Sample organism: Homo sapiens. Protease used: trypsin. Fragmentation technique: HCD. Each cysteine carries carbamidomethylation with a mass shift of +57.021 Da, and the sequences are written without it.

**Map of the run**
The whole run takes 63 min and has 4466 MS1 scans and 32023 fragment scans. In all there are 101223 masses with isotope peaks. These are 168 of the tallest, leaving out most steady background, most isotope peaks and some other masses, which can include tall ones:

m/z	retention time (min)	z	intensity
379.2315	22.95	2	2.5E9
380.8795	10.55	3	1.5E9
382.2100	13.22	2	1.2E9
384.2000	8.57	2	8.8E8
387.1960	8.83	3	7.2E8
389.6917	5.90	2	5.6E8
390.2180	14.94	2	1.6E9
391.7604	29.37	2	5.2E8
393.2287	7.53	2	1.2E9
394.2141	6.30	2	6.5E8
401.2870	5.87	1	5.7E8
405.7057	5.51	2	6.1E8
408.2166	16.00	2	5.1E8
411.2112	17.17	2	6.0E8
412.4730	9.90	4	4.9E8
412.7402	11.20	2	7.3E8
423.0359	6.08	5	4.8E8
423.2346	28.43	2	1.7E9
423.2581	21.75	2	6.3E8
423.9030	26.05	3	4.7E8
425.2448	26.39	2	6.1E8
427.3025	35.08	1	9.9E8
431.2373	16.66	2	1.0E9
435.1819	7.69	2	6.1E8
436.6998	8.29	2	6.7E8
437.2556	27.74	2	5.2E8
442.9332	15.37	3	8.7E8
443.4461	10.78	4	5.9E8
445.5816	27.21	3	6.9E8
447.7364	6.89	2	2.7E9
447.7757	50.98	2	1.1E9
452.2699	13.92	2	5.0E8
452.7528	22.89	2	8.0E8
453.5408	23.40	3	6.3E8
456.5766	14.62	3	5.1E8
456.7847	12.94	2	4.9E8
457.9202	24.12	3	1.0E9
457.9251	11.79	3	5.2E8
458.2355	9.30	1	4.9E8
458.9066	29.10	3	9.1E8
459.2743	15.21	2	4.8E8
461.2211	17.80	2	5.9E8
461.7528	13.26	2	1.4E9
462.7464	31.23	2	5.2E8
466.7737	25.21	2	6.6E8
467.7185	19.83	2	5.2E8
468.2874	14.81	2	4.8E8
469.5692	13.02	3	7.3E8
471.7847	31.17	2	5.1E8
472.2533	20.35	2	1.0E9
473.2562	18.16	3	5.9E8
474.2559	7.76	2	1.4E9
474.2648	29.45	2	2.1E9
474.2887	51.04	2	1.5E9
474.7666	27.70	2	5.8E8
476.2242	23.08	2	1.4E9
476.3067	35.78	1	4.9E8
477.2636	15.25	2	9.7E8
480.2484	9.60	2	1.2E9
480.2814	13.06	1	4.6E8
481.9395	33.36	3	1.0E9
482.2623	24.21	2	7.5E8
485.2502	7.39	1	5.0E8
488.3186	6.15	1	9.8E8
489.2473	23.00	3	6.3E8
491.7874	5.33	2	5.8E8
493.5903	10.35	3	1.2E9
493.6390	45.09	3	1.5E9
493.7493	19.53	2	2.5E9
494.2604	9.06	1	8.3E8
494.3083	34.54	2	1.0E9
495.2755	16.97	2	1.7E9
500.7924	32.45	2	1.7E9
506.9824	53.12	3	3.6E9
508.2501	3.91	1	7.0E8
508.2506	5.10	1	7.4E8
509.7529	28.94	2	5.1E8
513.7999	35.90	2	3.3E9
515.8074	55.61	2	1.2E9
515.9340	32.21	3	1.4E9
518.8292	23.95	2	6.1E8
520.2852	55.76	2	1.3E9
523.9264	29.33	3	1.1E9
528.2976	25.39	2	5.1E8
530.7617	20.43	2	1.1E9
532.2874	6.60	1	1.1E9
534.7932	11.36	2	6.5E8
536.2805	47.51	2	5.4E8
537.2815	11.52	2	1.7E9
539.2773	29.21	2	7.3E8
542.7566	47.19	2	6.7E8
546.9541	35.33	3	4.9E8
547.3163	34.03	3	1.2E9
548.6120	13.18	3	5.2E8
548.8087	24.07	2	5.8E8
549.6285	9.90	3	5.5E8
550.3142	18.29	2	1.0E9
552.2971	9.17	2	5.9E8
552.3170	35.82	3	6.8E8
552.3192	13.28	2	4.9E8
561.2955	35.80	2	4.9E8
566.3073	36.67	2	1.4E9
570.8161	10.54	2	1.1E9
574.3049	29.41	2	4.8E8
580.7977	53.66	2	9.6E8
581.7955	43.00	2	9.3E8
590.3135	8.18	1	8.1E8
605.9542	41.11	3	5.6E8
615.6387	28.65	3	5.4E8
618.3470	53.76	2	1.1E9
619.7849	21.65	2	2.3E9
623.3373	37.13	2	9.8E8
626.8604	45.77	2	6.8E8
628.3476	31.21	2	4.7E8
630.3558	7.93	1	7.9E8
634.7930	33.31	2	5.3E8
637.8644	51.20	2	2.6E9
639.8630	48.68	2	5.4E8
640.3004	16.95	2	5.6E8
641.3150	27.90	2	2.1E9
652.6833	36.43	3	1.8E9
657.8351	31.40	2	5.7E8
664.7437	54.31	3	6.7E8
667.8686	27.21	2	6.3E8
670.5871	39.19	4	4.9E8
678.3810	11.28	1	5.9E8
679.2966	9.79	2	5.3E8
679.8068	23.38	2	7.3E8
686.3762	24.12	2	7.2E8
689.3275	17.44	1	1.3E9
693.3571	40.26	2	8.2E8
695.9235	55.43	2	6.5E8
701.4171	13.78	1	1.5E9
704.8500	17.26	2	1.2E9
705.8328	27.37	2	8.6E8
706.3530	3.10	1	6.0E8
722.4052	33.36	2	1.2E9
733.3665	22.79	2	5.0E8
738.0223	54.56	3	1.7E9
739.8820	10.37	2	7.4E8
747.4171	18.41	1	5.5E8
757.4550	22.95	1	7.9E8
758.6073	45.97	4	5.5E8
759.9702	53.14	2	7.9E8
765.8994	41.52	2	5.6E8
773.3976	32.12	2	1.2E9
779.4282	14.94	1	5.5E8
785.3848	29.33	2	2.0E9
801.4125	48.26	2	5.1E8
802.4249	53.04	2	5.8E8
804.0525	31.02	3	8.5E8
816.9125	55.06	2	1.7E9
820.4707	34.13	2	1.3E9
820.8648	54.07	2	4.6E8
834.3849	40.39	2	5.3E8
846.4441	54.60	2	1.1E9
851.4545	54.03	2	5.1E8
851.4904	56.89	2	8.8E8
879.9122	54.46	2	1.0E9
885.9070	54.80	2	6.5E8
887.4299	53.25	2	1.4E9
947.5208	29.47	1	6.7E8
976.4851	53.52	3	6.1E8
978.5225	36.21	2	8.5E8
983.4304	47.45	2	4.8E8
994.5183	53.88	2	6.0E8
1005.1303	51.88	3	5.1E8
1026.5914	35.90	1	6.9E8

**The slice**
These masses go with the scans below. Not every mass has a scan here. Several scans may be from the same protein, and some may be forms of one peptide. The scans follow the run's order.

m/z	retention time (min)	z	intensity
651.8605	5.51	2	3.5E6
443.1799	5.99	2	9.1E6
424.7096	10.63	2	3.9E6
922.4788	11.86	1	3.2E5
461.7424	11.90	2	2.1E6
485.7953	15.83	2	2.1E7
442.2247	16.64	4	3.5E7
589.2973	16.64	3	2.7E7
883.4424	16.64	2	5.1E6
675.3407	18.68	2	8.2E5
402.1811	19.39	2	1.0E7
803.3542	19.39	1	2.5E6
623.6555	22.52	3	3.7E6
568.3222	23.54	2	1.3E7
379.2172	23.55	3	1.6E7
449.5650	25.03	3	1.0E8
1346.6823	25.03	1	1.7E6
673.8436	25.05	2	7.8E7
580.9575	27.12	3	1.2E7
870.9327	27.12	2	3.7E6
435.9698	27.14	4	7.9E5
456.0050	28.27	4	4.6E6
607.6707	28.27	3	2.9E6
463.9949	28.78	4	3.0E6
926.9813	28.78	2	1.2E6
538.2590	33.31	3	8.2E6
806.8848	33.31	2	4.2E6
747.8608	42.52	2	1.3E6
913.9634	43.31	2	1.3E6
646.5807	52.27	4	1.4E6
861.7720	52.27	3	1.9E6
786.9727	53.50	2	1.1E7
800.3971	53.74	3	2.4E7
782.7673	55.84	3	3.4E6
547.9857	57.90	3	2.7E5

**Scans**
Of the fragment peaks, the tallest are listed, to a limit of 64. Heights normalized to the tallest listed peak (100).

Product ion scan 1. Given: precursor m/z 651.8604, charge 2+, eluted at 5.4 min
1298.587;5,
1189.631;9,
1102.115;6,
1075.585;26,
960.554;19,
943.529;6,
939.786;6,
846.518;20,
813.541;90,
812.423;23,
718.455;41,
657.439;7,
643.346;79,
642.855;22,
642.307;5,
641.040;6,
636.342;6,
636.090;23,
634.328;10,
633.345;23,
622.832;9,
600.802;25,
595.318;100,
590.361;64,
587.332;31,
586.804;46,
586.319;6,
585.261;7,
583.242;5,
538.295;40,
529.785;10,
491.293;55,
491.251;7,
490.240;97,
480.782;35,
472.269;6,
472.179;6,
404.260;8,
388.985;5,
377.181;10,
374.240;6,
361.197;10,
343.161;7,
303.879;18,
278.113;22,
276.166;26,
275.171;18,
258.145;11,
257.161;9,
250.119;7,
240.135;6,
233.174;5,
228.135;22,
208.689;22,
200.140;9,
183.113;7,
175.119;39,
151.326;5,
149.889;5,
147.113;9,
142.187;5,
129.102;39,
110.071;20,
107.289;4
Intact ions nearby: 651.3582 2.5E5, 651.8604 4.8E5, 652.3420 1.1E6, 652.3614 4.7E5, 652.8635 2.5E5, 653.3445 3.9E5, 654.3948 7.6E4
Candidates:
- INDNQKVSKTR - high, 99%
Peak annotations: [(175.119, "y1"), (200.140, "a2"), (228.135, "b2"), (257.161, "int. QK"), (276.166, "y2"), (343.161, "b3"), (404.260, "y3"), (472.179, "int. NDNQ"), (472.269, "y8-17(2+)"), (480.782, "y8(2+)"), (491.293, "y4"), (529.785, "y9-17(2+)"), (538.295, "y9(2+)"), (585.261, "b5"), (586.319, "y10-18(2+)"), (586.804, "y10-17(2+)"), (590.361, "y5"), (595.318, "y10(2+)"), (642.855, "prec-18(2+)"), (643.346, "prec-17(2+)"), (718.455, "y6"), (812.423, "b7"), (846.518, "y7"), (943.529, "y8-17"), (960.554, "y8"), (1075.585, "y9"), (1189.631, "y10")]

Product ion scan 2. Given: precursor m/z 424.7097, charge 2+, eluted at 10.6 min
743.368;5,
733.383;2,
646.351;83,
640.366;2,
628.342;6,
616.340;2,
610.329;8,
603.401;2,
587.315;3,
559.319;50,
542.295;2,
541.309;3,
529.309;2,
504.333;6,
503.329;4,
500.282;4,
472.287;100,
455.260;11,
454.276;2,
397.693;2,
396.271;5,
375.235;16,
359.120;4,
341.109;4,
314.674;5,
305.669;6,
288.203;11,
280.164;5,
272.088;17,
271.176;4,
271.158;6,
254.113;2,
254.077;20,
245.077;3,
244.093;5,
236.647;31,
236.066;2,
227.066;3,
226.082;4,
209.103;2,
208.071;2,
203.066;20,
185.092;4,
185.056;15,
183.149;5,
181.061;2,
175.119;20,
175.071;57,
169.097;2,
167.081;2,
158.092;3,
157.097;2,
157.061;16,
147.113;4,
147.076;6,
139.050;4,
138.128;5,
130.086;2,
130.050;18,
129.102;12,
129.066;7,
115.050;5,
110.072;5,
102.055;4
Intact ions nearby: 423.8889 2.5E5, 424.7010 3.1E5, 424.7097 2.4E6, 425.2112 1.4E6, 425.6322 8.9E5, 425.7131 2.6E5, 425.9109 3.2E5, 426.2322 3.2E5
Candidates:
- DSSSPSLR - high, 99%
Peak annotations: [(157.097, "int. SP-28"), (158.092, "y1-17"), (167.081, "int. SP-18"), (175.071, "a2"), (175.119, "y1"), (185.056, "b2-18"), (185.092, "int. SP"), (203.066, "b2"), (236.647, "y4(2+)"), (271.158, "y5-18(2+)"), (271.176, "y2-17"), (272.088, "b3-18"), (280.164, "y5(2+)"), (288.203, "y2"), (314.674, "y6-18(2+)"), (359.120, "b4-18"), (375.235, "y3"), (454.276, "y4-18"), (455.260, "y4-17"), (472.287, "y4"), (541.309, "y5-18"), (542.295, "y5-17"), (559.319, "y5"), (628.342, "y6-18"), (646.351, "y6"), (733.383, "y7")]

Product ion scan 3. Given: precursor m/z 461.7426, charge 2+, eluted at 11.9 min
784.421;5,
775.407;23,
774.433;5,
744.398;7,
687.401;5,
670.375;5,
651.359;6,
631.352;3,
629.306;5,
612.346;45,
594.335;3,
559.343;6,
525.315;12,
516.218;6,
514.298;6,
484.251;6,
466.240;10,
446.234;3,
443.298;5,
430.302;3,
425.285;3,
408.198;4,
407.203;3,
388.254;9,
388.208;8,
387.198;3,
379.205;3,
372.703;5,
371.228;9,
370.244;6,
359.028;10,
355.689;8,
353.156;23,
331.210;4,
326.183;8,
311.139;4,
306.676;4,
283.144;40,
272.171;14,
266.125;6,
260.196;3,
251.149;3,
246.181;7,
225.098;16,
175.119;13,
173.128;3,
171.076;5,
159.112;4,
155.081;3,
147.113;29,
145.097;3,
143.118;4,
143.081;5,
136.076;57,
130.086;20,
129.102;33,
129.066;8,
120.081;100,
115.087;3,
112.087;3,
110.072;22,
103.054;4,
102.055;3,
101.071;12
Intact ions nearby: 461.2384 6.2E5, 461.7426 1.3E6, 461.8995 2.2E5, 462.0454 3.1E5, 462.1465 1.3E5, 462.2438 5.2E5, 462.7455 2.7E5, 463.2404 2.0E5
Candidates:
- FYSHQLK - high, 99%
Peak annotations: [(101.071, "immonium Q"), (110.072, "immonium H"), (120.081, "immonium F"), (129.102, "y1-18"), (130.086, "y1-17"), (136.076, "immonium Y"), (147.113, "y1"), (225.098, "int. SH"), (260.196, "y2"), (266.125, "int. HQ"), (283.144, "a2"), (306.676, "y5(2+)"), (311.139, "b2"), (353.156, "int. SHQ"), (370.244, "y3-18"), (371.228, "y3-17"), (379.205, "y6-18(2+)"), (388.208, "y6(2+)"), (388.254, "y3"), (466.240, "int. SHQL"), (516.218, "int. YSHQ"), (525.315, "y4"), (594.335, "y5-18"), (612.346, "y5"), (775.407, "y6")]

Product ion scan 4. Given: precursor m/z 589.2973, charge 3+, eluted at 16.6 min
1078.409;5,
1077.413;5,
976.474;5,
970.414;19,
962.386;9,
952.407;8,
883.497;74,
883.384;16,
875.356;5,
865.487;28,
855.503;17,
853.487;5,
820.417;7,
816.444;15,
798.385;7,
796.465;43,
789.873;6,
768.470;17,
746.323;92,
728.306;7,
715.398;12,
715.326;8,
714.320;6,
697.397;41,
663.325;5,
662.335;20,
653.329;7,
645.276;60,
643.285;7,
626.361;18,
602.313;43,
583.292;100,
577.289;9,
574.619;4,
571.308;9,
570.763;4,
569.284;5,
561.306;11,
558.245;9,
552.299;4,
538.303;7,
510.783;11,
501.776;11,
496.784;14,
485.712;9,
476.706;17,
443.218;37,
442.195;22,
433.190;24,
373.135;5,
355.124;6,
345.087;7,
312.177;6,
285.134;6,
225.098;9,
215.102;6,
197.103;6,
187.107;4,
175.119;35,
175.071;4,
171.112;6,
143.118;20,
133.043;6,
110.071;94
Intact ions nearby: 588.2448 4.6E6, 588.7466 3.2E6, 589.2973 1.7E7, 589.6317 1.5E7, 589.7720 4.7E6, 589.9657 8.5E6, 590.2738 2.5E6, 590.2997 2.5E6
Candidates:
- AVGRLEAVSHTSDMHR - high, 99%
Peak annotations: [(110.071, "immonium H"), (143.118, "a2"), (171.112, "b2"), (175.119, "y1"), (187.107, "int. VS"), (197.103, "int. SH-28"), (225.098, "int. SH"), (312.177, "y2"), (433.190, "y7-18(2+)"), (442.195, "y7(2+)"), (443.218, "y3"), (476.706, "y8-18(2+)"), (485.712, "y8(2+)"), (501.776, "b10-18(2+)"), (510.783, "b10(2+)"), (552.299, "b11-18(2+)"), (558.245, "y4"), (561.306, "b11(2+)"), (570.763, "y10(2+)"), (583.292, "prec-18(3+)"), (626.361, "b6"), (645.276, "y5"), (653.329, "b13-18(2+)"), (662.335, "b13(2+)"), (697.397, "b7"), (728.306, "y6-18"), (746.323, "y6"), (768.470, "a8"), (789.873, "y14-17(2+)"), (796.465, "b8"), (798.385, "y14(2+)"), (855.503, "a9"), (865.487, "b9-18"), (883.384, "y7"), (883.497, "b9"), (952.407, "y8-18"), (970.414, "y8")]
Apparently also in the isolation window: DSCTLPASAEK (2+, m/z 589.77): y6 602.313, y7 715.398, y8 816.444, y9 976.474

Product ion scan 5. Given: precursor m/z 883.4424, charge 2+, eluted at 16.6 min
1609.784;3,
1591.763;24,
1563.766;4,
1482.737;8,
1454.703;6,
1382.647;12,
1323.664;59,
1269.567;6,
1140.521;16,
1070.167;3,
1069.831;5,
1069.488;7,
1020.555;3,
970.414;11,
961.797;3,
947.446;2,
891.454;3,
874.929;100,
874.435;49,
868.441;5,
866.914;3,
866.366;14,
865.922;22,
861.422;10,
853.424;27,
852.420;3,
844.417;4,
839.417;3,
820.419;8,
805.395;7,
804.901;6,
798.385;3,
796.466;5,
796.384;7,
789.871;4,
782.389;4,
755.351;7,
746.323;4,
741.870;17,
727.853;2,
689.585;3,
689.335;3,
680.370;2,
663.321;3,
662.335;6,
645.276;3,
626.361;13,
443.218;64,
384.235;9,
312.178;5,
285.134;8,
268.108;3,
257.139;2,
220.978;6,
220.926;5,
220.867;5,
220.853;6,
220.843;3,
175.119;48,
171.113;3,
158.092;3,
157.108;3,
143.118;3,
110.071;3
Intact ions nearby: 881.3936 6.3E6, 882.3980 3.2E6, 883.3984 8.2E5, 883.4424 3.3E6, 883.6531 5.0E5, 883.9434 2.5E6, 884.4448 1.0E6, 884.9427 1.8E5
Same neutral mass as scan 4, at another charge and at about the same time. Recurring here: that scan's b13(2+), y1, y2, y3, y5, y6, y8 and y14(2+).
Candidates:
- AVGRLEAVSHTSDMHR - high, 99%
Peak annotations: [(110.071, "immonium H"), (143.118, "a2"), (157.108, "y1-18"), (158.092, "y1-17"), (171.113, "b2"), (175.119, "y1"), (312.178, "y2"), (384.235, "b4"), (443.218, "y3"), (626.361, "b6"), (645.276, "y5"), (662.335, "b13(2+)"), (680.370, "b7-17"), (727.853, "b14(2+)"), (746.323, "y6"), (789.871, "y14-17(2+)"), (796.384, "b15(2+)"), (796.466, "b8"), (798.385, "y14(2+)"), (839.417, "y15-17(2+)"), (874.435, "prec-18(2+)"), (874.929, "prec-17(2+)"), (970.414, "y8"), (1020.555, "b10"), (1069.488, "y9"), (1140.521, "y10"), (1269.567, "y11"), (1323.664, "b13"), (1382.647, "y12"), (1454.703, "b14"), (1563.766, "a15"), (1591.763, "b15")]

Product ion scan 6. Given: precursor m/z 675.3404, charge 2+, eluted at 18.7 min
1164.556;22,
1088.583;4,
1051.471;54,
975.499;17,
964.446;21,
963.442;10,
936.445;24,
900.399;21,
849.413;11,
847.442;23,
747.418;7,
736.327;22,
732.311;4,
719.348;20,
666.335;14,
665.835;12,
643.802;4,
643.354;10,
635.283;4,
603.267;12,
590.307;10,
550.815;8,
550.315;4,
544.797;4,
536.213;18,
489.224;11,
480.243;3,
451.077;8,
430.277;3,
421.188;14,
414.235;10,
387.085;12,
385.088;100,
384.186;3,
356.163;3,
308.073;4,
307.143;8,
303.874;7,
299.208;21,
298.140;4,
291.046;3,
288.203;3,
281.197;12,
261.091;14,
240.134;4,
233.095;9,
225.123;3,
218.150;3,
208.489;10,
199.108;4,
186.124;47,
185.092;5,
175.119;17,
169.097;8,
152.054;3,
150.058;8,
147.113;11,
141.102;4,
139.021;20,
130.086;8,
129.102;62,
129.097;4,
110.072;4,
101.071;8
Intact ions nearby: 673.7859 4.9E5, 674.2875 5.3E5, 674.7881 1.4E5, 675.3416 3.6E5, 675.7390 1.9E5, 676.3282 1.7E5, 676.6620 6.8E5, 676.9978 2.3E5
Candidates:
- GKIN[Deamidated]SITVDNCK - high, 99%
Peak annotations: [(129.102, "y1-18"), (130.086, "y1-17"), (147.113, "y1"), (169.097, "b2-17"), (186.124, "b2"), (281.197, "b3-18"), (299.208, "b3"), (307.143, "y2"), (414.235, "b4"), (421.188, "y3"), (536.213, "y4"), (635.283, "y5"), (666.335, "prec-18(2+)"), (736.327, "y6"), (849.413, "y7"), (936.445, "y8"), (1051.471, "y9"), (1164.556, "y10")]

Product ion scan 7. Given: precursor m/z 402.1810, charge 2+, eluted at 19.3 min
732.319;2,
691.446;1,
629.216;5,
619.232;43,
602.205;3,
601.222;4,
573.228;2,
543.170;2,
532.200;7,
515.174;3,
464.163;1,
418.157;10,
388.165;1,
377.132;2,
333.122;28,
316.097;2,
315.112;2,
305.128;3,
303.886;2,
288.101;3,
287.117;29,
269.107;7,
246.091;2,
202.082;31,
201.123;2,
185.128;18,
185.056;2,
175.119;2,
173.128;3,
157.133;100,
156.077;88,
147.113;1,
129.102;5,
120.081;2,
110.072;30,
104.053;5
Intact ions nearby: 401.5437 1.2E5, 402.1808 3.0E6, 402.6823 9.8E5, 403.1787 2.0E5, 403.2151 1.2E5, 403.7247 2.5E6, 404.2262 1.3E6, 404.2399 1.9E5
Candidates:
- ALSNMMH - high, 99%
Peak annotations: [(104.053, "immonium M"), (110.072, "immonium H"), (156.077, "y1"), (157.133, "a2"), (173.128, "int. LS-28"), (185.128, "b2"), (201.123, "int. LS"), (202.082, "int. SN"), (246.091, "int. NM"), (269.107, "y2-18"), (287.117, "y2"), (315.112, "int. SNM-18"), (333.122, "int. SNM"), (377.132, "int. NMM"), (418.157, "y3"), (464.163, "int. SNMM"), (515.174, "y4-17"), (532.200, "y4"), (601.222, "y5-18"), (602.205, "y5-17"), (619.232, "y5"), (732.319, "y6")]

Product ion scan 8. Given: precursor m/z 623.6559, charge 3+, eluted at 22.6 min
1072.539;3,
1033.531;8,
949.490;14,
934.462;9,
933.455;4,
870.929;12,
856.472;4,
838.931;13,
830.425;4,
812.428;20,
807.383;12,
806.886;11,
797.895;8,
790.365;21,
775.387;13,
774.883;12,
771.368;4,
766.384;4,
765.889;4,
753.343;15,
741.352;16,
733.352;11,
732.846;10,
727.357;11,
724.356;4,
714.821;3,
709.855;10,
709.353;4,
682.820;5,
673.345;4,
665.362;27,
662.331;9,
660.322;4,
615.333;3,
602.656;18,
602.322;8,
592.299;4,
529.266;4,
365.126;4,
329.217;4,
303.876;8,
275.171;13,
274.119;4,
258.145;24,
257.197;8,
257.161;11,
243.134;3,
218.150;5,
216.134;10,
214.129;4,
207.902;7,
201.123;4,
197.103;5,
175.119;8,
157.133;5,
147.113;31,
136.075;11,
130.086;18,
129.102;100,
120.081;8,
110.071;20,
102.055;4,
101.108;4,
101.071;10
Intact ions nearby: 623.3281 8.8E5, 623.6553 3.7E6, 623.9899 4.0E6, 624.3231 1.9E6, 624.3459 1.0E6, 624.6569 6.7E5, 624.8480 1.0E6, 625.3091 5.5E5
Candidates:
- KKALSNM[Oxidation]MHFGGYIQK - low, 50%
- KKALSNMM[Oxidation]HFGGYIQK - low, 45%
The peaks do not settle the modification site.
Peak annotations for the first candidate: [(101.071, "immonium Q"), (101.108, "a1"), (110.071, "immonium H"), (120.081, "immonium F"), (129.102, "b2(2+)"), (130.086, "y1-17"), (136.075, "immonium Y"), (147.113, "y1"), (201.123, "int. LS"), (257.161, "y2-18"), (257.197, "b2"), (258.145, "y2-17"), (275.171, "y2"), (529.266, "b9(2+)"), (602.322, "prec-64(3+)"), (665.362, "y6"), (682.820, "y12-64(2+)"), (714.821, "y12(2+)"), (732.846, "b13-17(2+)"), (733.352, "b13-17(2+) M+1"), (741.352, "b13(2+)"), (771.368, "y13(2+)"), (774.883, "y14-64(2+)"), (775.387, "y14-64(2+) M+1"), (797.895, "b14(2+)"), (806.886, "y14(2+)"), (807.383, "y14(2+) M+1"), (812.428, "y7"), (838.931, "y15-64(2+)"), (856.472, "b8-64"), (870.929, "y15(2+)"), (949.490, "y8")]

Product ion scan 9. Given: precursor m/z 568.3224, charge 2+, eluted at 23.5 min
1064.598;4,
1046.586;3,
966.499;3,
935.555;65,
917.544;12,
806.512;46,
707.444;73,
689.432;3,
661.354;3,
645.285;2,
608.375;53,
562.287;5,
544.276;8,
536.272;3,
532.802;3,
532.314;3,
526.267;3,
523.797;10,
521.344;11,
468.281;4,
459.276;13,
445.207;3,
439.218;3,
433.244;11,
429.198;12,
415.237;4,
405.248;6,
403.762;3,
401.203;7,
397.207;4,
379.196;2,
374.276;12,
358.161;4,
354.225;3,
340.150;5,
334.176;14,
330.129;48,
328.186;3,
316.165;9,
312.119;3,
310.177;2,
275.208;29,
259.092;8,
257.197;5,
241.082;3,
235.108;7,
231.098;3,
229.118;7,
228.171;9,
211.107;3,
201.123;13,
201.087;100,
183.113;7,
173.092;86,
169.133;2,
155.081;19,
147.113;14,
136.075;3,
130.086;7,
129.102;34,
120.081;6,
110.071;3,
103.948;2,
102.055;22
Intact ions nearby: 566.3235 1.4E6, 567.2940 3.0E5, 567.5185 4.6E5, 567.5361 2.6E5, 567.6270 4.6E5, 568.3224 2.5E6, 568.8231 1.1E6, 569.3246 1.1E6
Candidates:
- AEEVVSFVKK - high, 99%
Peak annotations: [(102.055, "immonium E"), (120.081, "immonium F"), (129.102, "y1-18"), (130.086, "y1-17"), (147.113, "y1"), (173.092, "a2"), (201.087, "b2"), (201.123, "int. EV-28"), (211.107, "int. EV-18"), (228.171, "int. VK"), (229.118, "int. EV"), (231.098, "int. EE-28"), (235.108, "int. SF"), (241.082, "int. EE-18"), (257.197, "y2-18"), (259.092, "int. EE"), (275.208, "y2"), (310.177, "int. EVV-18"), (312.119, "b3-18"), (316.165, "int. VSF-18"), (328.186, "int. EVV"), (330.129, "b3"), (334.176, "int. VSF"), (340.150, "int. EEV-18"), (354.225, "y6(2+)"), (358.161, "int. EEV"), (374.276, "y3"), (401.203, "a4"), (403.762, "y7(2+)"), (429.198, "b4"), (433.244, "int. VVSF"), (459.276, "y8-18(2+)"), (468.281, "y8(2+)"), (521.344, "y4"), (523.797, "y9-18(2+)"), (532.802, "y9(2+)"), (608.375, "y5"), (689.432, "y6-18"), (707.444, "y6"), (806.512, "y7"), (917.544, "y8-18"), (935.555, "y8"), (1046.586, "y9-18"), (1064.598, "y9")]

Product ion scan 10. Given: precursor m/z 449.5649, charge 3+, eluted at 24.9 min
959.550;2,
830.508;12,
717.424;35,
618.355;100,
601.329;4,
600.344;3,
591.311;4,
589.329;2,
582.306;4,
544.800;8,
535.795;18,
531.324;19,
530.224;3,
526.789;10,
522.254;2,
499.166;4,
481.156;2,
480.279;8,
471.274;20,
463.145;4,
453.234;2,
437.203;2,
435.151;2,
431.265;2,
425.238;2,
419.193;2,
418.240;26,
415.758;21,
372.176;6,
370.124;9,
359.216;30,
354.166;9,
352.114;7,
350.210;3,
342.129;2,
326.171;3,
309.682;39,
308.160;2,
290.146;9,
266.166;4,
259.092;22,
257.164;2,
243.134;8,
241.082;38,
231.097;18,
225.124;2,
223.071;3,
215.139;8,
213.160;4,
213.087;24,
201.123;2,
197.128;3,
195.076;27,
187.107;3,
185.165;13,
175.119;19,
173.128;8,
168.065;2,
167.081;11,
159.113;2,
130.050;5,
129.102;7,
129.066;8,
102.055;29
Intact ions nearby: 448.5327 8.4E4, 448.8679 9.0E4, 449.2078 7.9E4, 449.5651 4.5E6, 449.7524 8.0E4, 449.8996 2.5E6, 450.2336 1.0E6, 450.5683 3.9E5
Candidates:
- EEEELVSLKDR - high, 99%
Peak annotations: [(102.055, "a1"), (159.113, "int. VS-28"), (173.128, "int. SL-28"), (175.119, "y1"), (185.165, "int. LV-28"), (187.107, "int. VS"), (201.123, "int. SL"), (213.160, "int. LV"), (215.139, "int. EL-28"), (225.124, "int. EL-18"), (231.097, "a2"), (241.082, "b2-18"), (243.134, "int. EL"), (259.092, "b2"), (266.166, "y4(2+)"), (290.146, "y2"), (309.682, "y5(2+)"), (350.210, "y6-18(2+)"), (354.166, "int. EEL-18"), (359.216, "y6(2+)"), (370.124, "b3-18"), (372.176, "int. EEL"), (415.758, "y7(2+)"), (418.240, "y3"), (471.274, "y8-18(2+)"), (480.279, "y8(2+)"), (499.166, "b4-18"), (531.324, "y4"), (535.795, "y9-18(2+)"), (544.800, "y9(2+)"), (600.344, "y5-18"), (601.329, "y5-17"), (618.355, "y5"), (717.424, "y6"), (830.508, "y7"), (959.550, "y8")]

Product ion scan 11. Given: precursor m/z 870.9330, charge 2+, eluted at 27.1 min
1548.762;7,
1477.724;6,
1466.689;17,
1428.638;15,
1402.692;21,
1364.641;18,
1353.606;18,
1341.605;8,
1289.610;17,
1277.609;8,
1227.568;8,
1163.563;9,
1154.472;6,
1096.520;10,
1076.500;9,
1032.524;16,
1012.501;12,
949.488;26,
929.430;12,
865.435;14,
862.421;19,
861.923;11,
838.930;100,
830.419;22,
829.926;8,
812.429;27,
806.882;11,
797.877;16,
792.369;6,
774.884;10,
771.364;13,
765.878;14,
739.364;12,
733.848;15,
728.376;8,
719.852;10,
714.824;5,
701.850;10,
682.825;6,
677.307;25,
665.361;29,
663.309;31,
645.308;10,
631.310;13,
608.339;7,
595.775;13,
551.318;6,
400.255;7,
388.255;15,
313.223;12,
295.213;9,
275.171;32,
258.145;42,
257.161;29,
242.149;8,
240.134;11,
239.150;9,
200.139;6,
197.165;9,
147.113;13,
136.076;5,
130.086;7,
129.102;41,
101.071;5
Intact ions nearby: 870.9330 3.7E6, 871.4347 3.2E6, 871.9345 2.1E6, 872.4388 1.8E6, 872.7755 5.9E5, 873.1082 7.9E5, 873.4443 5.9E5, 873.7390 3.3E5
Candidates:
- KALSNMM[Oxidation]HFGGYIQK - fairly high, 90%
- KALSNM[Oxidation]MHFGGYIQK - very low, 5%
The peaks do not settle the modification site.
Peak annotations for the first candidate: [(101.071, "immonium Q"), (129.102, "y1-18"), (130.086, "y1-17"), (136.076, "immonium Y"), (147.113, "y1"), (200.139, "b2"), (242.149, "int. IQ"), (257.161, "y2-18"), (258.145, "y2-17"), (275.171, "y2"), (295.213, "b3-18"), (313.223, "b3"), (388.255, "y3"), (400.255, "b4"), (551.318, "y4"), (595.775, "b11(2+)"), (608.339, "y5"), (665.361, "y6"), (677.307, "b12(2+)"), (682.825, "y12-64(2+)"), (714.824, "y12(2+)"), (728.376, "b7-64"), (733.848, "b13(2+)"), (739.364, "y13-64(2+)"), (771.364, "y13(2+)"), (774.884, "y14-64(2+)"), (792.369, "b7"), (797.877, "b14(2+)"), (806.882, "y14(2+)"), (812.429, "y7"), (838.930, "prec-64(2+)"), (861.923, "prec-18(2+)"), (862.421, "prec-17(2+)"), (865.435, "b8-64"), (929.430, "b8"), (949.488, "y8"), (1012.501, "b9-64"), (1032.524, "y9-64"), (1076.500, "b9"), (1096.520, "y9"), (1163.563, "y10-64"), (1227.568, "y10"), (1277.609, "y11-64"), (1289.610, "b12-64"), (1341.605, "y11"), (1353.606, "b12"), (1364.641, "y12-64"), (1402.692, "b13-64"), (1428.638, "y12"), (1466.689, "b13"), (1477.724, "y13-64"), (1548.762, "y14-64")]

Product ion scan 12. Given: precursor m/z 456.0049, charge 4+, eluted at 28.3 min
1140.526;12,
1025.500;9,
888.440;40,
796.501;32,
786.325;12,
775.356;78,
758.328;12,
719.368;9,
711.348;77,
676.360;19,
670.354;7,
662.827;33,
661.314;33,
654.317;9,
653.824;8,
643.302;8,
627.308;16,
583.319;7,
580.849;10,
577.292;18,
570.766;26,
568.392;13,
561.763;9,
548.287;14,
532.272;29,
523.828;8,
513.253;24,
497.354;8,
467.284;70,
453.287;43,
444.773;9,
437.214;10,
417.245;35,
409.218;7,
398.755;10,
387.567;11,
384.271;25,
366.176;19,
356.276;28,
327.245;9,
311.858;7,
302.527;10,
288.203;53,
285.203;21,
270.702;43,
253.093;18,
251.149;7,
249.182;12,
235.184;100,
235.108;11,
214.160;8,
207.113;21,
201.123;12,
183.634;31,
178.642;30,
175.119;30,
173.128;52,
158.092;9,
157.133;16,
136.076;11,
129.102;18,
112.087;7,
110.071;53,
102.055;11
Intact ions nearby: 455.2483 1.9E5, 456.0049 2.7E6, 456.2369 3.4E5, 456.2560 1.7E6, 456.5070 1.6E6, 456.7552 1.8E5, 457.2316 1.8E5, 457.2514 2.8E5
Candidates:
- RKVLAIDHLNEDQ[Deamidated]LR - high, 99%
Peak annotations: [(102.055, "immonium E"), (110.071, "immonium H"), (112.087, "immonium R-17"), (158.092, "y1-17"), (175.119, "y1"), (183.634, "b3-18(2+)"), (249.182, "b4(2+)"), (251.149, "int. HL"), (253.093, "int. DH"), (285.203, "b2"), (288.203, "y2"), (311.858, "b8(3+)"), (356.276, "a3"), (366.176, "int. IDH"), (384.271, "b3"), (387.567, "b10(3+)"), (398.755, "b7(2+)"), (417.245, "y3"), (437.214, "int. AIDH"), (467.284, "b8(2+)"), (497.354, "b4"), (513.253, "y8(2+)"), (523.828, "b9(2+)"), (532.272, "y4"), (561.763, "y9-18(2+)"), (568.392, "b5"), (570.766, "y9(2+)"), (580.849, "b10(2+)"), (627.308, "y10(2+)"), (643.302, "y5-18"), (653.824, "y11-18(2+)"), (654.317, "y11-17(2+)"), (661.314, "y5"), (662.827, "y11(2+)"), (719.368, "y12(2+)"), (758.328, "y6-17"), (775.356, "y6"), (796.501, "b7"), (888.440, "y7"), (1025.500, "y8"), (1140.526, "y9")]

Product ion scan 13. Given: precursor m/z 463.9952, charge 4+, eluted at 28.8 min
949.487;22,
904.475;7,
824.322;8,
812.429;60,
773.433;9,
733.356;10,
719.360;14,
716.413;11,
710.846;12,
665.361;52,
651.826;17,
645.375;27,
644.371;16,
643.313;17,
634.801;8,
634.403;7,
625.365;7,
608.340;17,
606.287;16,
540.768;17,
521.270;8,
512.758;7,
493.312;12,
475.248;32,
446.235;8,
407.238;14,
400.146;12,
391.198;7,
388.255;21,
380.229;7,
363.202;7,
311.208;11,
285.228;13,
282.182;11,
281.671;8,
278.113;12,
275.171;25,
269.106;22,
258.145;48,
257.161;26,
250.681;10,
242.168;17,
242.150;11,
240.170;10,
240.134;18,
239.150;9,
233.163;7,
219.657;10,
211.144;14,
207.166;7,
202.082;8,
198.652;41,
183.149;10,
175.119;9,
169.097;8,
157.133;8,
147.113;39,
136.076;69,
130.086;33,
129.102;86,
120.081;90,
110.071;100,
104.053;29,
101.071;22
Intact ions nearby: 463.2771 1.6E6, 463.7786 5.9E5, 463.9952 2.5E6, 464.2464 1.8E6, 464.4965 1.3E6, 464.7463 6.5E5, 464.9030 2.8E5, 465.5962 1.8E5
Relative to scan 11, the neutral mass is about 112.10 Da heavier. Shared peaks include that scan's y1, y2, y3, y5, y6, y7 and y8. Moved by the same mass, divided by the ion's charge: scan 11's b7 to 904.475 (b8 here), b11(2+) to 651.826 (b12(2+) here), b12(2+) to 733.356 (b13(2+) here).
Candidates:
- KKALSNMMHFGGYIQK - high, 99%
Peak annotations: [(101.071, "immonium Q"), (104.053, "immonium M"), (110.071, "immonium H"), (120.081, "immonium F"), (129.102, "b2(2+)"), (130.086, "y1-17"), (136.076, "immonium Y"), (147.113, "y1"), (202.082, "int. SN"), (240.170, "b2-17"), (242.150, "int. IQ"), (257.161, "y2-18"), (258.145, "y2-17"), (269.106, "int. MH"), (275.171, "y2"), (278.113, "int. GGY"), (311.208, "b3-17"), (388.255, "y3"), (391.198, "int. GGYI"), (400.146, "int. MMH"), (475.248, "y8(2+)"), (512.758, "b9-17(2+)"), (521.270, "b9(2+)"), (540.768, "y9(2+)"), (606.287, "y10(2+)"), (608.340, "y5"), (625.365, "b6-17"), (643.313, "b12-17(2+)"), (651.826, "b12(2+)"), (665.361, "y6"), (733.356, "b13(2+)"), (773.433, "b7"), (812.429, "y7"), (904.475, "b8"), (949.487, "y8")]

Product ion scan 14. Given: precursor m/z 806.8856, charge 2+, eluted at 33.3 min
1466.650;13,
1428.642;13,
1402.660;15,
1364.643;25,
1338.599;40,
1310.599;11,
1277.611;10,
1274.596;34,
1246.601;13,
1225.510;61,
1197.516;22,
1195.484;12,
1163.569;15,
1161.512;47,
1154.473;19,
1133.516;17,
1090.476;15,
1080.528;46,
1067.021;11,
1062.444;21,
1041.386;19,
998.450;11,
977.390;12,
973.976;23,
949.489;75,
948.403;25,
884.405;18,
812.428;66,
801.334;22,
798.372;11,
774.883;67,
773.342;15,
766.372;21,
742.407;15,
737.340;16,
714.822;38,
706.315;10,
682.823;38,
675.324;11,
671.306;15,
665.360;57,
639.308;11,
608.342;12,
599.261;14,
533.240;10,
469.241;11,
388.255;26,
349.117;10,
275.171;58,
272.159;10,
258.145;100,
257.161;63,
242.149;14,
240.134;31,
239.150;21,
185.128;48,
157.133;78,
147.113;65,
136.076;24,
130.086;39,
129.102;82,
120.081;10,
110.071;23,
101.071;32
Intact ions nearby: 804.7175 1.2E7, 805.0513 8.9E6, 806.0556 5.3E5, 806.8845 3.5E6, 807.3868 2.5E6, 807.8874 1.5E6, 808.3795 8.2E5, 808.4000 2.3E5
Relative to scan 11, this peptide measures about 128.09 Da lighter. The peaks in common include scan 11's y2, y3, y5, y6, y7, y8, y12 and y12(2+). Moved by the same mass: scan 11's b3 to 185.128 (b2 here), b4 to 272.159 (b3 here), b8 to 801.334 (b7 here), b9 to 948.403 (b8 here), b12 to 1225.510 (b11 here).
Candidates:
- ALSNM[Oxidation]MHFGGYIQK - high, 99%
Peak annotations: [(101.071, "immonium Q"), (110.071, "immonium H"), (120.081, "immonium F"), (129.102, "y1-18"), (130.086, "y1-17"), (136.076, "immonium Y"), (147.113, "y1"), (157.133, "a2"), (185.128, "b2"), (242.149, "int. IQ"), (257.161, "y2-18"), (258.145, "y2-17"), (272.159, "b3"), (275.171, "y2"), (349.117, "int. SNM[Oxidation]"), (388.255, "y3"), (469.241, "b5-64"), (533.240, "b5"), (608.342, "y5"), (639.308, "y11-64(2+)"), (665.360, "y6"), (671.306, "y11(2+)"), (682.823, "y12-64(2+)"), (706.315, "y12-17(2+)"), (714.822, "y12(2+)"), (737.340, "b7-64"), (773.342, "a7"), (774.883, "prec-64(2+)"), (798.372, "prec-17(2+)"), (801.334, "b7"), (812.428, "y7"), (884.405, "b8-64"), (948.403, "b8"), (949.489, "y8"), (998.450, "b10-64"), (1062.444, "b10"), (1080.528, "y9"), (1161.512, "b11-64"), (1163.569, "y10-64"), (1197.516, "a11"), (1225.510, "b11"), (1274.596, "b12-64"), (1277.611, "y11-64"), (1310.599, "a12"), (1338.599, "b12"), (1364.643, "y12-64"), (1402.660, "b13-64"), (1428.642, "y12"), (1466.650, "b13")]

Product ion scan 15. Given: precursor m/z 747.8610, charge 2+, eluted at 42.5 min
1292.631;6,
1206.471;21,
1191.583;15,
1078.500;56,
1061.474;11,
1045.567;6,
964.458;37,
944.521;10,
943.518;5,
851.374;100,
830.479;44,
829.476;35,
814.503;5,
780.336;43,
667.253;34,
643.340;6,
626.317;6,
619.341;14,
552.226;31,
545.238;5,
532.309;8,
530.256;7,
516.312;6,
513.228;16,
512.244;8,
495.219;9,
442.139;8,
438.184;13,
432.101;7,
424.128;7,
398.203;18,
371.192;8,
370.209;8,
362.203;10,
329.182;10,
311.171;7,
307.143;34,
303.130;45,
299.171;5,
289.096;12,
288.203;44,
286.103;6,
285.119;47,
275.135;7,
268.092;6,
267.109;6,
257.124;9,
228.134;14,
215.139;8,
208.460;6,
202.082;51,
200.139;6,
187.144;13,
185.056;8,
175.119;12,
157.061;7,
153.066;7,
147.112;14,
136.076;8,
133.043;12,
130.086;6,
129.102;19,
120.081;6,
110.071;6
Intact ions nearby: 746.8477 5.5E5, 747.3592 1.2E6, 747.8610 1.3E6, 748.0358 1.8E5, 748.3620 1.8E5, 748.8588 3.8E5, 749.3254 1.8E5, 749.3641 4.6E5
Candidates:
- SNTLNIALDNMCK isolated at M+1 - high, 99%
Peak annotations: [(129.102, "y1-18"), (130.086, "y1-17"), (133.043, "immonium C(cam)"), (147.112, "y1"), (185.056, "b2-17"), (187.144, "int. TL-28"), (200.139, "int. LN-28"), (202.082, "b2"), (215.139, "int. TL"), (228.134, "int. LN"), (275.135, "a3"), (285.119, "b3-18"), (286.103, "b3-17"), (299.171, "int. NIA"), (303.130, "b3"), (307.143, "y2"), (311.171, "int. NTL-18"), (329.182, "int. NTL"), (398.203, "b4-18"), (438.184, "y3"), (512.244, "b5-18"), (513.228, "b5-17"), (530.256, "b5"), (552.226, "y4"), (626.317, "b6-17"), (643.340, "b6"), (667.253, "y5"), (780.336, "y6"), (851.374, "y7"), (964.458, "y8"), (1061.474, "y9-17"), (1078.500, "y9"), (1191.583, "y10"), (1292.631, "y11")]

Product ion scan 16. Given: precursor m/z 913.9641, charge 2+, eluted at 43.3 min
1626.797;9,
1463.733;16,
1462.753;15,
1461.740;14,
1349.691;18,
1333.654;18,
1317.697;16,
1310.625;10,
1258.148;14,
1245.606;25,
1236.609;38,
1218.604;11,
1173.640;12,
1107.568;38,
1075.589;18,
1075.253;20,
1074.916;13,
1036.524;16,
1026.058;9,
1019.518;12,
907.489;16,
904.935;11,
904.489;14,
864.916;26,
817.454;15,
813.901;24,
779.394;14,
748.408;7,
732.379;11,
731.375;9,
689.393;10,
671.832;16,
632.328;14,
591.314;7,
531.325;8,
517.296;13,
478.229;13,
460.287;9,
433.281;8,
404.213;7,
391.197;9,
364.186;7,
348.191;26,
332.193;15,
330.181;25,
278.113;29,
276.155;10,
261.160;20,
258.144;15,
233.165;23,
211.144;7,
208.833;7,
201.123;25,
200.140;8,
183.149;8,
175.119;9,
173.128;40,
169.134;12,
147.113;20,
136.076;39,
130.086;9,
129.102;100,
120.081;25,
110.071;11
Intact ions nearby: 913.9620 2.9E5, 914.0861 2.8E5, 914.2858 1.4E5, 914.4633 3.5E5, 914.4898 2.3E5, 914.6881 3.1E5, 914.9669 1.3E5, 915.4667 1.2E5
Candidates:
- SIYNLEAEKFDLQEK - high, 99%
Peak annotations: [(120.081, "immonium F"), (129.102, "y1-18"), (130.086, "y1-17"), (136.076, "immonium Y"), (147.113, "y1"), (173.128, "a2"), (201.123, "b2"), (258.144, "y2-18"), (276.155, "y2"), (278.113, "int. YN"), (364.186, "b3"), (391.197, "int. IYN"), (404.213, "y3"), (478.229, "b4"), (517.296, "y4"), (591.314, "b5"), (632.328, "y5"), (732.379, "y12(2+)"), (779.394, "y6"), (813.901, "y13(2+)"), (907.489, "y7"), (1036.524, "y8"), (1107.568, "y9"), (1218.604, "y10-18"), (1236.609, "y10"), (1310.625, "b11"), (1349.691, "y11"), (1463.733, "y12"), (1626.797, "y13")]

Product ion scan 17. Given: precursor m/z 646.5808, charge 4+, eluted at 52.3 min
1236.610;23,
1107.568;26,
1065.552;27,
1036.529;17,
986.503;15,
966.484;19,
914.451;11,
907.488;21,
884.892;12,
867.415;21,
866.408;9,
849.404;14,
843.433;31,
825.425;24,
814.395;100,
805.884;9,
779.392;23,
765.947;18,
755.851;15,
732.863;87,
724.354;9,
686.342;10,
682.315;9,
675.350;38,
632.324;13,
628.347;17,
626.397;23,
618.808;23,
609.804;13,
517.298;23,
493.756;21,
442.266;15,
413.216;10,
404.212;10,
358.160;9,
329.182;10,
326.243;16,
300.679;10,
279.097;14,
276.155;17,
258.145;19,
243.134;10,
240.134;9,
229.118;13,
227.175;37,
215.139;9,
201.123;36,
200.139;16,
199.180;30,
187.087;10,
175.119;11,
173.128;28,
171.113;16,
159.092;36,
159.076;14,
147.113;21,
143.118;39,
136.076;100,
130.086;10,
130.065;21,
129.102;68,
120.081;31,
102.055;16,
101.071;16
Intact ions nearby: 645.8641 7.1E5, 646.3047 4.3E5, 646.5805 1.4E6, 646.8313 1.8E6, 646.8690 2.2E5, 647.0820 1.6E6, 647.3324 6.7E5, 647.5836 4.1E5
Relative to scan 16, the neutral mass is about 756.38 Da heavier. Shared peaks include scan 16's y3, y4, y5, y6, y7, y8, y9 and y10.
Candidates:
- AKELWQSIYN[Deamidated]LEAEKFDLQEK - high, 99%
Peak annotations: [(101.071, "immonium Q"), (102.055, "immonium E"), (120.081, "immonium F"), (129.102, "y1-18"), (130.086, "y1-17"), (136.076, "immonium Y"), (147.113, "y1"), (159.092, "immonium W"), (173.128, "int. SI-28"), (200.139, "b2"), (201.123, "int. SI"), (215.139, "int. EL-28"), (229.118, "int. N[Deamidated]L"), (243.134, "int. EL"), (258.145, "y2-18"), (276.155, "y2"), (279.097, "int. YN[Deamidated]"), (329.182, "b3"), (358.160, "int. N[Deamidated]LE"), (404.212, "y3"), (413.216, "b7-18(2+)"), (442.266, "b4"), (517.298, "y4"), (609.804, "y10-18(2+)"), (618.808, "y10(2+)"), (628.347, "b5"), (632.324, "y5"), (675.350, "y11(2+)"), (724.354, "y12-17(2+)"), (732.863, "y12(2+)"), (779.392, "y6"), (805.884, "y13-17(2+)"), (814.395, "y13(2+)"), (825.425, "b7-18"), (843.433, "b7"), (907.488, "y7"), (914.451, "y15(2+)"), (1036.529, "y8"), (1107.568, "y9"), (1236.610, "y10")]

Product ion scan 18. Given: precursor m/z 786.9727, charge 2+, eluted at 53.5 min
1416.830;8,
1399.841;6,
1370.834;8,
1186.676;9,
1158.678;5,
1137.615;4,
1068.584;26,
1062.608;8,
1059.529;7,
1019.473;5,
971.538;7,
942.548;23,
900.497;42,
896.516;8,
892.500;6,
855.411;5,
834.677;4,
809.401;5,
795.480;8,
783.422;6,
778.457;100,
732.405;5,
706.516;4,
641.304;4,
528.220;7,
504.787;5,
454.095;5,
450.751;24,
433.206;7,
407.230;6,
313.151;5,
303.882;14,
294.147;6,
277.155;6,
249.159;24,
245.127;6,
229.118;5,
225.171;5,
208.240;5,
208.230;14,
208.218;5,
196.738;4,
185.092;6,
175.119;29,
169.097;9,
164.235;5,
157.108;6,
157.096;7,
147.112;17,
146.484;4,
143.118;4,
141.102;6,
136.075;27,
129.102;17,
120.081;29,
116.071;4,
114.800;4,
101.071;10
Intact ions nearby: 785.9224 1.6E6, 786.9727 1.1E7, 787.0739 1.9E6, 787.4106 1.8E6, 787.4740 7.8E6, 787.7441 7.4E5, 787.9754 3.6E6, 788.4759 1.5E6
Candidates:
- RILQAVNFPFLVR - high, 99%
Peak annotations: [(101.071, "immonium Q"), (120.081, "immonium F"), (157.108, "y1-18"), (175.119, "y1"), (778.457, "y6"), (795.480, "b7"), (892.500, "y7"), (942.548, "b8"), (1062.608, "y9"), (1158.678, "a10"), (1186.676, "b10"), (1416.830, "y12")]

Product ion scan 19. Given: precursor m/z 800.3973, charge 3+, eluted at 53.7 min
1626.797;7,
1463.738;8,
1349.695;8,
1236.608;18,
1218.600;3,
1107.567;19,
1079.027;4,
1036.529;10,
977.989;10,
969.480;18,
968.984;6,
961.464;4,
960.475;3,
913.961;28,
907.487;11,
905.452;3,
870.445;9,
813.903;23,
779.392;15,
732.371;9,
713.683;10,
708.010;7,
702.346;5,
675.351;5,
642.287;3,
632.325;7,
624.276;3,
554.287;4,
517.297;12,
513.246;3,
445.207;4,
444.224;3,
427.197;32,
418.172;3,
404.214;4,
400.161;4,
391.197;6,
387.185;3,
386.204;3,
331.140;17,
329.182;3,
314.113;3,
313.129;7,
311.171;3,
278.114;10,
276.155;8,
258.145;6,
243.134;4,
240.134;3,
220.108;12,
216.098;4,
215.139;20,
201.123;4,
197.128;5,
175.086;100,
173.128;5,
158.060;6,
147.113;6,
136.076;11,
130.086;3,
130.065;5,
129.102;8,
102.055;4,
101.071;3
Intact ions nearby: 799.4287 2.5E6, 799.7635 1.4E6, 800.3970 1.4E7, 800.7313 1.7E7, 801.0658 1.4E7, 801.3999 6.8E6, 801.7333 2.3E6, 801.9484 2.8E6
Relative to scan 16, the neutral mass is about 572.26 Da heavier. Shared peaks include scan 16's y8, y9, y10, y11, y12, y12(2+), y13 and y13(2+).
Candidates:
- ELW[Oxidation]QSIYNLEAEKFDLQEK - fairly high, 90%
Peak annotations: [(101.071, "immonium Q"), (102.055, "a1"), (129.102, "y1-18"), (130.086, "y1-17"), (136.076, "immonium Y"), (147.113, "y1"), (173.128, "int. SI-28"), (201.123, "int. SI"), (215.139, "a2"), (216.098, "int. QS"), (243.134, "b2"), (258.145, "y2-18"), (276.155, "y2"), (278.114, "int. YN"), (311.171, "int. QSI-18"), (329.182, "int. QSI"), (331.140, "int. W[Oxidation]Q"), (386.204, "y3-18"), (387.185, "y3-17"), (391.197, "int. IYN"), (400.161, "int. W[Oxidation]QS-18"), (404.214, "y3"), (418.172, "int. W[Oxidation]QS"), (427.197, "b3-18"), (444.224, "int. LW[Oxidation]Q"), (445.207, "b3"), (517.297, "y4"), (554.287, "y9(2+)"), (632.325, "y5"), (642.287, "b5-18"), (675.351, "y11(2+)"), (732.371, "y12(2+)"), (779.392, "y6"), (813.903, "y13(2+)"), (870.445, "y14(2+)"), (905.452, "y15-17(2+)"), (907.487, "y7"), (913.961, "y15(2+)"), (968.984, "y16-18(2+)"), (969.480, "y16-17(2+)"), (977.989, "y16(2+)"), (1036.529, "y8"), (1079.027, "y17(2+)"), (1107.567, "y9"), (1218.600, "y10-18"), (1236.608, "y10"), (1349.695, "y11"), (1463.738, "y12"), (1626.797, "y13")]

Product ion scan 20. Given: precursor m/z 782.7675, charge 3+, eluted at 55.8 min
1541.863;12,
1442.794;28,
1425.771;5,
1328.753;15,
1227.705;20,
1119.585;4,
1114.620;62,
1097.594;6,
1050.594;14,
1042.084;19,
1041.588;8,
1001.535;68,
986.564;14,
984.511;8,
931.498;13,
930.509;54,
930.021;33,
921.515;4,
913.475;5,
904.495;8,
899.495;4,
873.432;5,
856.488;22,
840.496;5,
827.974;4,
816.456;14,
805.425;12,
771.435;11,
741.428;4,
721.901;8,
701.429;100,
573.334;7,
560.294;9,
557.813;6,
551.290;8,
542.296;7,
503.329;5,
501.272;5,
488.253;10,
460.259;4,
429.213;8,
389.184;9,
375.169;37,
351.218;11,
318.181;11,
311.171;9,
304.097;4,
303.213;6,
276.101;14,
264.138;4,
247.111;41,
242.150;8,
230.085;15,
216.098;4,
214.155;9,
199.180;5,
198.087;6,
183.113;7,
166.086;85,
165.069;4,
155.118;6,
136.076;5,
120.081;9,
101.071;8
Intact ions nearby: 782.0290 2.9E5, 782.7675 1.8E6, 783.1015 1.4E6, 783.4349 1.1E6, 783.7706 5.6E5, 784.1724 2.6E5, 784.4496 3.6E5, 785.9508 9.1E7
Candidates:
- VM[Oxidation]QLFGLVNTLLANDPTSLRK - high, 99%
Peak annotations: [(101.071, "immonium Q"), (120.081, "immonium F"), (183.113, "b2-64"), (198.087, "int. NT-18"), (214.155, "int. QL-28"), (216.098, "int. NT"), (242.150, "int. QL"), (247.111, "b2"), (276.101, "int. M[Oxidation]Q"), (303.213, "y2"), (311.171, "b3-64"), (318.181, "int. LFG"), (351.218, "y6(2+)"), (375.169, "b3"), (389.184, "int. M[Oxidation]QL"), (460.259, "a4"), (488.253, "b4"), (501.272, "y9(2+)"), (503.329, "y4"), (557.813, "y10(2+)"), (701.429, "y6"), (721.901, "y13(2+)"), (741.428, "b7-64"), (771.435, "y14(2+)"), (805.425, "b7"), (816.456, "y7"), (827.974, "y15(2+)"), (840.496, "b8-64"), (856.488, "y16(2+)"), (904.495, "b8"), (913.475, "y8-17"), (921.515, "y17-17(2+)"), (930.021, "y17(2+)"), (984.511, "y9-17"), (986.564, "y18(2+)"), (1001.535, "y9"), (1041.588, "y19-18(2+)"), (1042.084, "y19-17(2+)"), (1050.594, "y19(2+)"), (1097.594, "y10-17"), (1114.620, "y10"), (1119.585, "b10"), (1227.705, "y11"), (1328.753, "y12"), (1425.771, "y13-17"), (1442.794, "y13"), (1541.863, "y14")]

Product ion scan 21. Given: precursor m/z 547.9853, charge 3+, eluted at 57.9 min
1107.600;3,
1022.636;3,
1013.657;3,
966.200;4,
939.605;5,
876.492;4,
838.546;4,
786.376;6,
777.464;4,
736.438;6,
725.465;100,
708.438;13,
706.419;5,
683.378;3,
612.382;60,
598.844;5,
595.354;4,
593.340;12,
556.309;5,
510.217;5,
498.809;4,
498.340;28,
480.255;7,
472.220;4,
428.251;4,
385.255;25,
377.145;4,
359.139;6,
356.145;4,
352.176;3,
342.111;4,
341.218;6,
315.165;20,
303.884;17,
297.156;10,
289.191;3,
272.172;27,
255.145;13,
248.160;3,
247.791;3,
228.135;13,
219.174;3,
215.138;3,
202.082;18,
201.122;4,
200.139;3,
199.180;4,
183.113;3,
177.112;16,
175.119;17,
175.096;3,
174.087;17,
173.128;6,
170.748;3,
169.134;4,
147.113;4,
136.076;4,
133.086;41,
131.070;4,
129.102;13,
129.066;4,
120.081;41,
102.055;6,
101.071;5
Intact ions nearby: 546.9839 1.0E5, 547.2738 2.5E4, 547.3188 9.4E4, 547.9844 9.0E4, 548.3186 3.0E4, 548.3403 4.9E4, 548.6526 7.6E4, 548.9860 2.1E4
Candidates:
- NSLIQM[Oxidation]TILNLLPR - high, 99%
Peak annotations: [(101.071, "immonium Q"), (173.128, "int. SL-28"), (174.087, "a2"), (175.119, "y1"), (183.113, "int. SL-18"), (200.139, "int. LN-28"), (201.122, "int. SL"), (202.082, "b2"), (215.138, "int. TI"), (228.135, "int. LN"), (255.145, "y2-17"), (272.172, "y2"), (297.156, "b3-18"), (315.165, "b3"), (341.218, "int. ILN"), (385.255, "y3"), (428.251, "b4"), (498.340, "y4"), (556.309, "b5"), (595.354, "y5-17"), (598.844, "y10-18(2+)"), (612.382, "y5"), (708.438, "y6-17"), (725.465, "y6"), (786.376, "b7-18"), (838.546, "y7"), (939.605, "y8"), (1022.636, "y9-64")]

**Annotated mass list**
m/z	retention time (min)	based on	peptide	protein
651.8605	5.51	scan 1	INDNQKVSKTR	TNNT2
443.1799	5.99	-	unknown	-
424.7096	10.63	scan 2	DSSSPSLR	MTOR
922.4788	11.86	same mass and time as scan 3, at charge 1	FYSHQLK	CTNNA3
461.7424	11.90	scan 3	FYSHQLK	CTNNA3
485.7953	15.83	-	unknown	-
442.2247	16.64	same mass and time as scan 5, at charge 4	AVGRLEAVSHTSDMHR	CAP1
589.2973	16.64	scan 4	AVGRLEAVSHTSDMHR	CAP1
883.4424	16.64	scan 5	AVGRLEAVSHTSDMHR	CAP1
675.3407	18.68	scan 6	GKIN[Deamidated]SITVDNCK	CAP1
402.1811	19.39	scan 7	ALSNMMH	TNNT2
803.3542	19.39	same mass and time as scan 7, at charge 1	ALSNMMH	TNNT2
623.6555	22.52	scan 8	KKALSNM[Oxidation]MHFGGYIQK (site uncertain)	TNNT2
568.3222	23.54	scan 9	AEEVVSFVKK	FUNDC2
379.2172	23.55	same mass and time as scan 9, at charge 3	AEEVVSFVKK	FUNDC2
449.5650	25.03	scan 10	EEEELVSLKDR	TNNT2
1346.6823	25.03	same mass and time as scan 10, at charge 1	EEEELVSLKDR	TNNT2
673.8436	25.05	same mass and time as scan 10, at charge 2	EEEELVSLKDR	TNNT2
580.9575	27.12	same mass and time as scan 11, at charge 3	KALSNMM[Oxidation]HFGGYIQK (site uncertain)	TNNT2
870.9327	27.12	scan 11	KALSNMM[Oxidation]HFGGYIQK (site uncertain)	TNNT2
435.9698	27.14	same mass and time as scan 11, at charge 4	KALSNMM[Oxidation]HFGGYIQK (site uncertain)	TNNT2
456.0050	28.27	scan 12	RKVLAIDHLNEDQ[Deamidated]LR	TNNT2
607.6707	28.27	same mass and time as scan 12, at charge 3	RKVLAIDHLNEDQ[Deamidated]LR	TNNT2
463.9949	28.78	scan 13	KKALSNMMHFGGYIQK	TNNT2
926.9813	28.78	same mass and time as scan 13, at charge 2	KKALSNMMHFGGYIQK	TNNT2
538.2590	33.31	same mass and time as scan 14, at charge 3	ALSNM[Oxidation]MHFGGYIQK	TNNT2
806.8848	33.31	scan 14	ALSNM[Oxidation]MHFGGYIQK	TNNT2
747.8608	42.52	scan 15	SNTLNIALDNMCK isolated at M+1	CTNNA3
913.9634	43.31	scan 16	SIYNLEAEKFDLQEK	TNNT2
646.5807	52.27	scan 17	AKELWQSIYN[Deamidated]LEAEKFDLQEK	TNNT2
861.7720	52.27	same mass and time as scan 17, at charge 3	AKELWQSIYN[Deamidated]LEAEKFDLQEK	TNNT2
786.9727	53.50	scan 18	RILQAVNFPFLVR	PRKACB
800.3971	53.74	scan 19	ELW[Oxidation]QSIYNLEAEKFDLQEK	TNNT2
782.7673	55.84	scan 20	VM[Oxidation]QLFGLVNTLLANDPTSLRK	MTOR
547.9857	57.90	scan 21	NSLIQM[Oxidation]TILNLLPR	MTOR

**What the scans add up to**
- Scans 1, 7, 8, 10, 11, 12, 13, 14, 16, 17 and 19: 10 peptides of Troponin T, cardiac muscle (TNNT2, P45379). These scans cover residues 126-136, 185-200, 226-240, 243-263 and 278-288 of its 298 residues.
- Scans 2, 20 and 21: 3 peptides of Serine/threonine-protein kinase mTOR (MTOR, P42345). These scans cover residues 385-398, 1294-1301 and 2198-2218 of its 2549 residues.
- Scans 3 and 15: 2 peptides of Catenin alpha-3 (CTNNA3, Q9UI47). These scans cover residues 356-368 and 774-780 of its 895 residues.
- Scans 4, 5 and 6: 2 peptides of Adenylyl cyclase-associated protein 1 (CAP1, Q01518). These scans cover residues 14-29 and 365-376 of its 475 residues.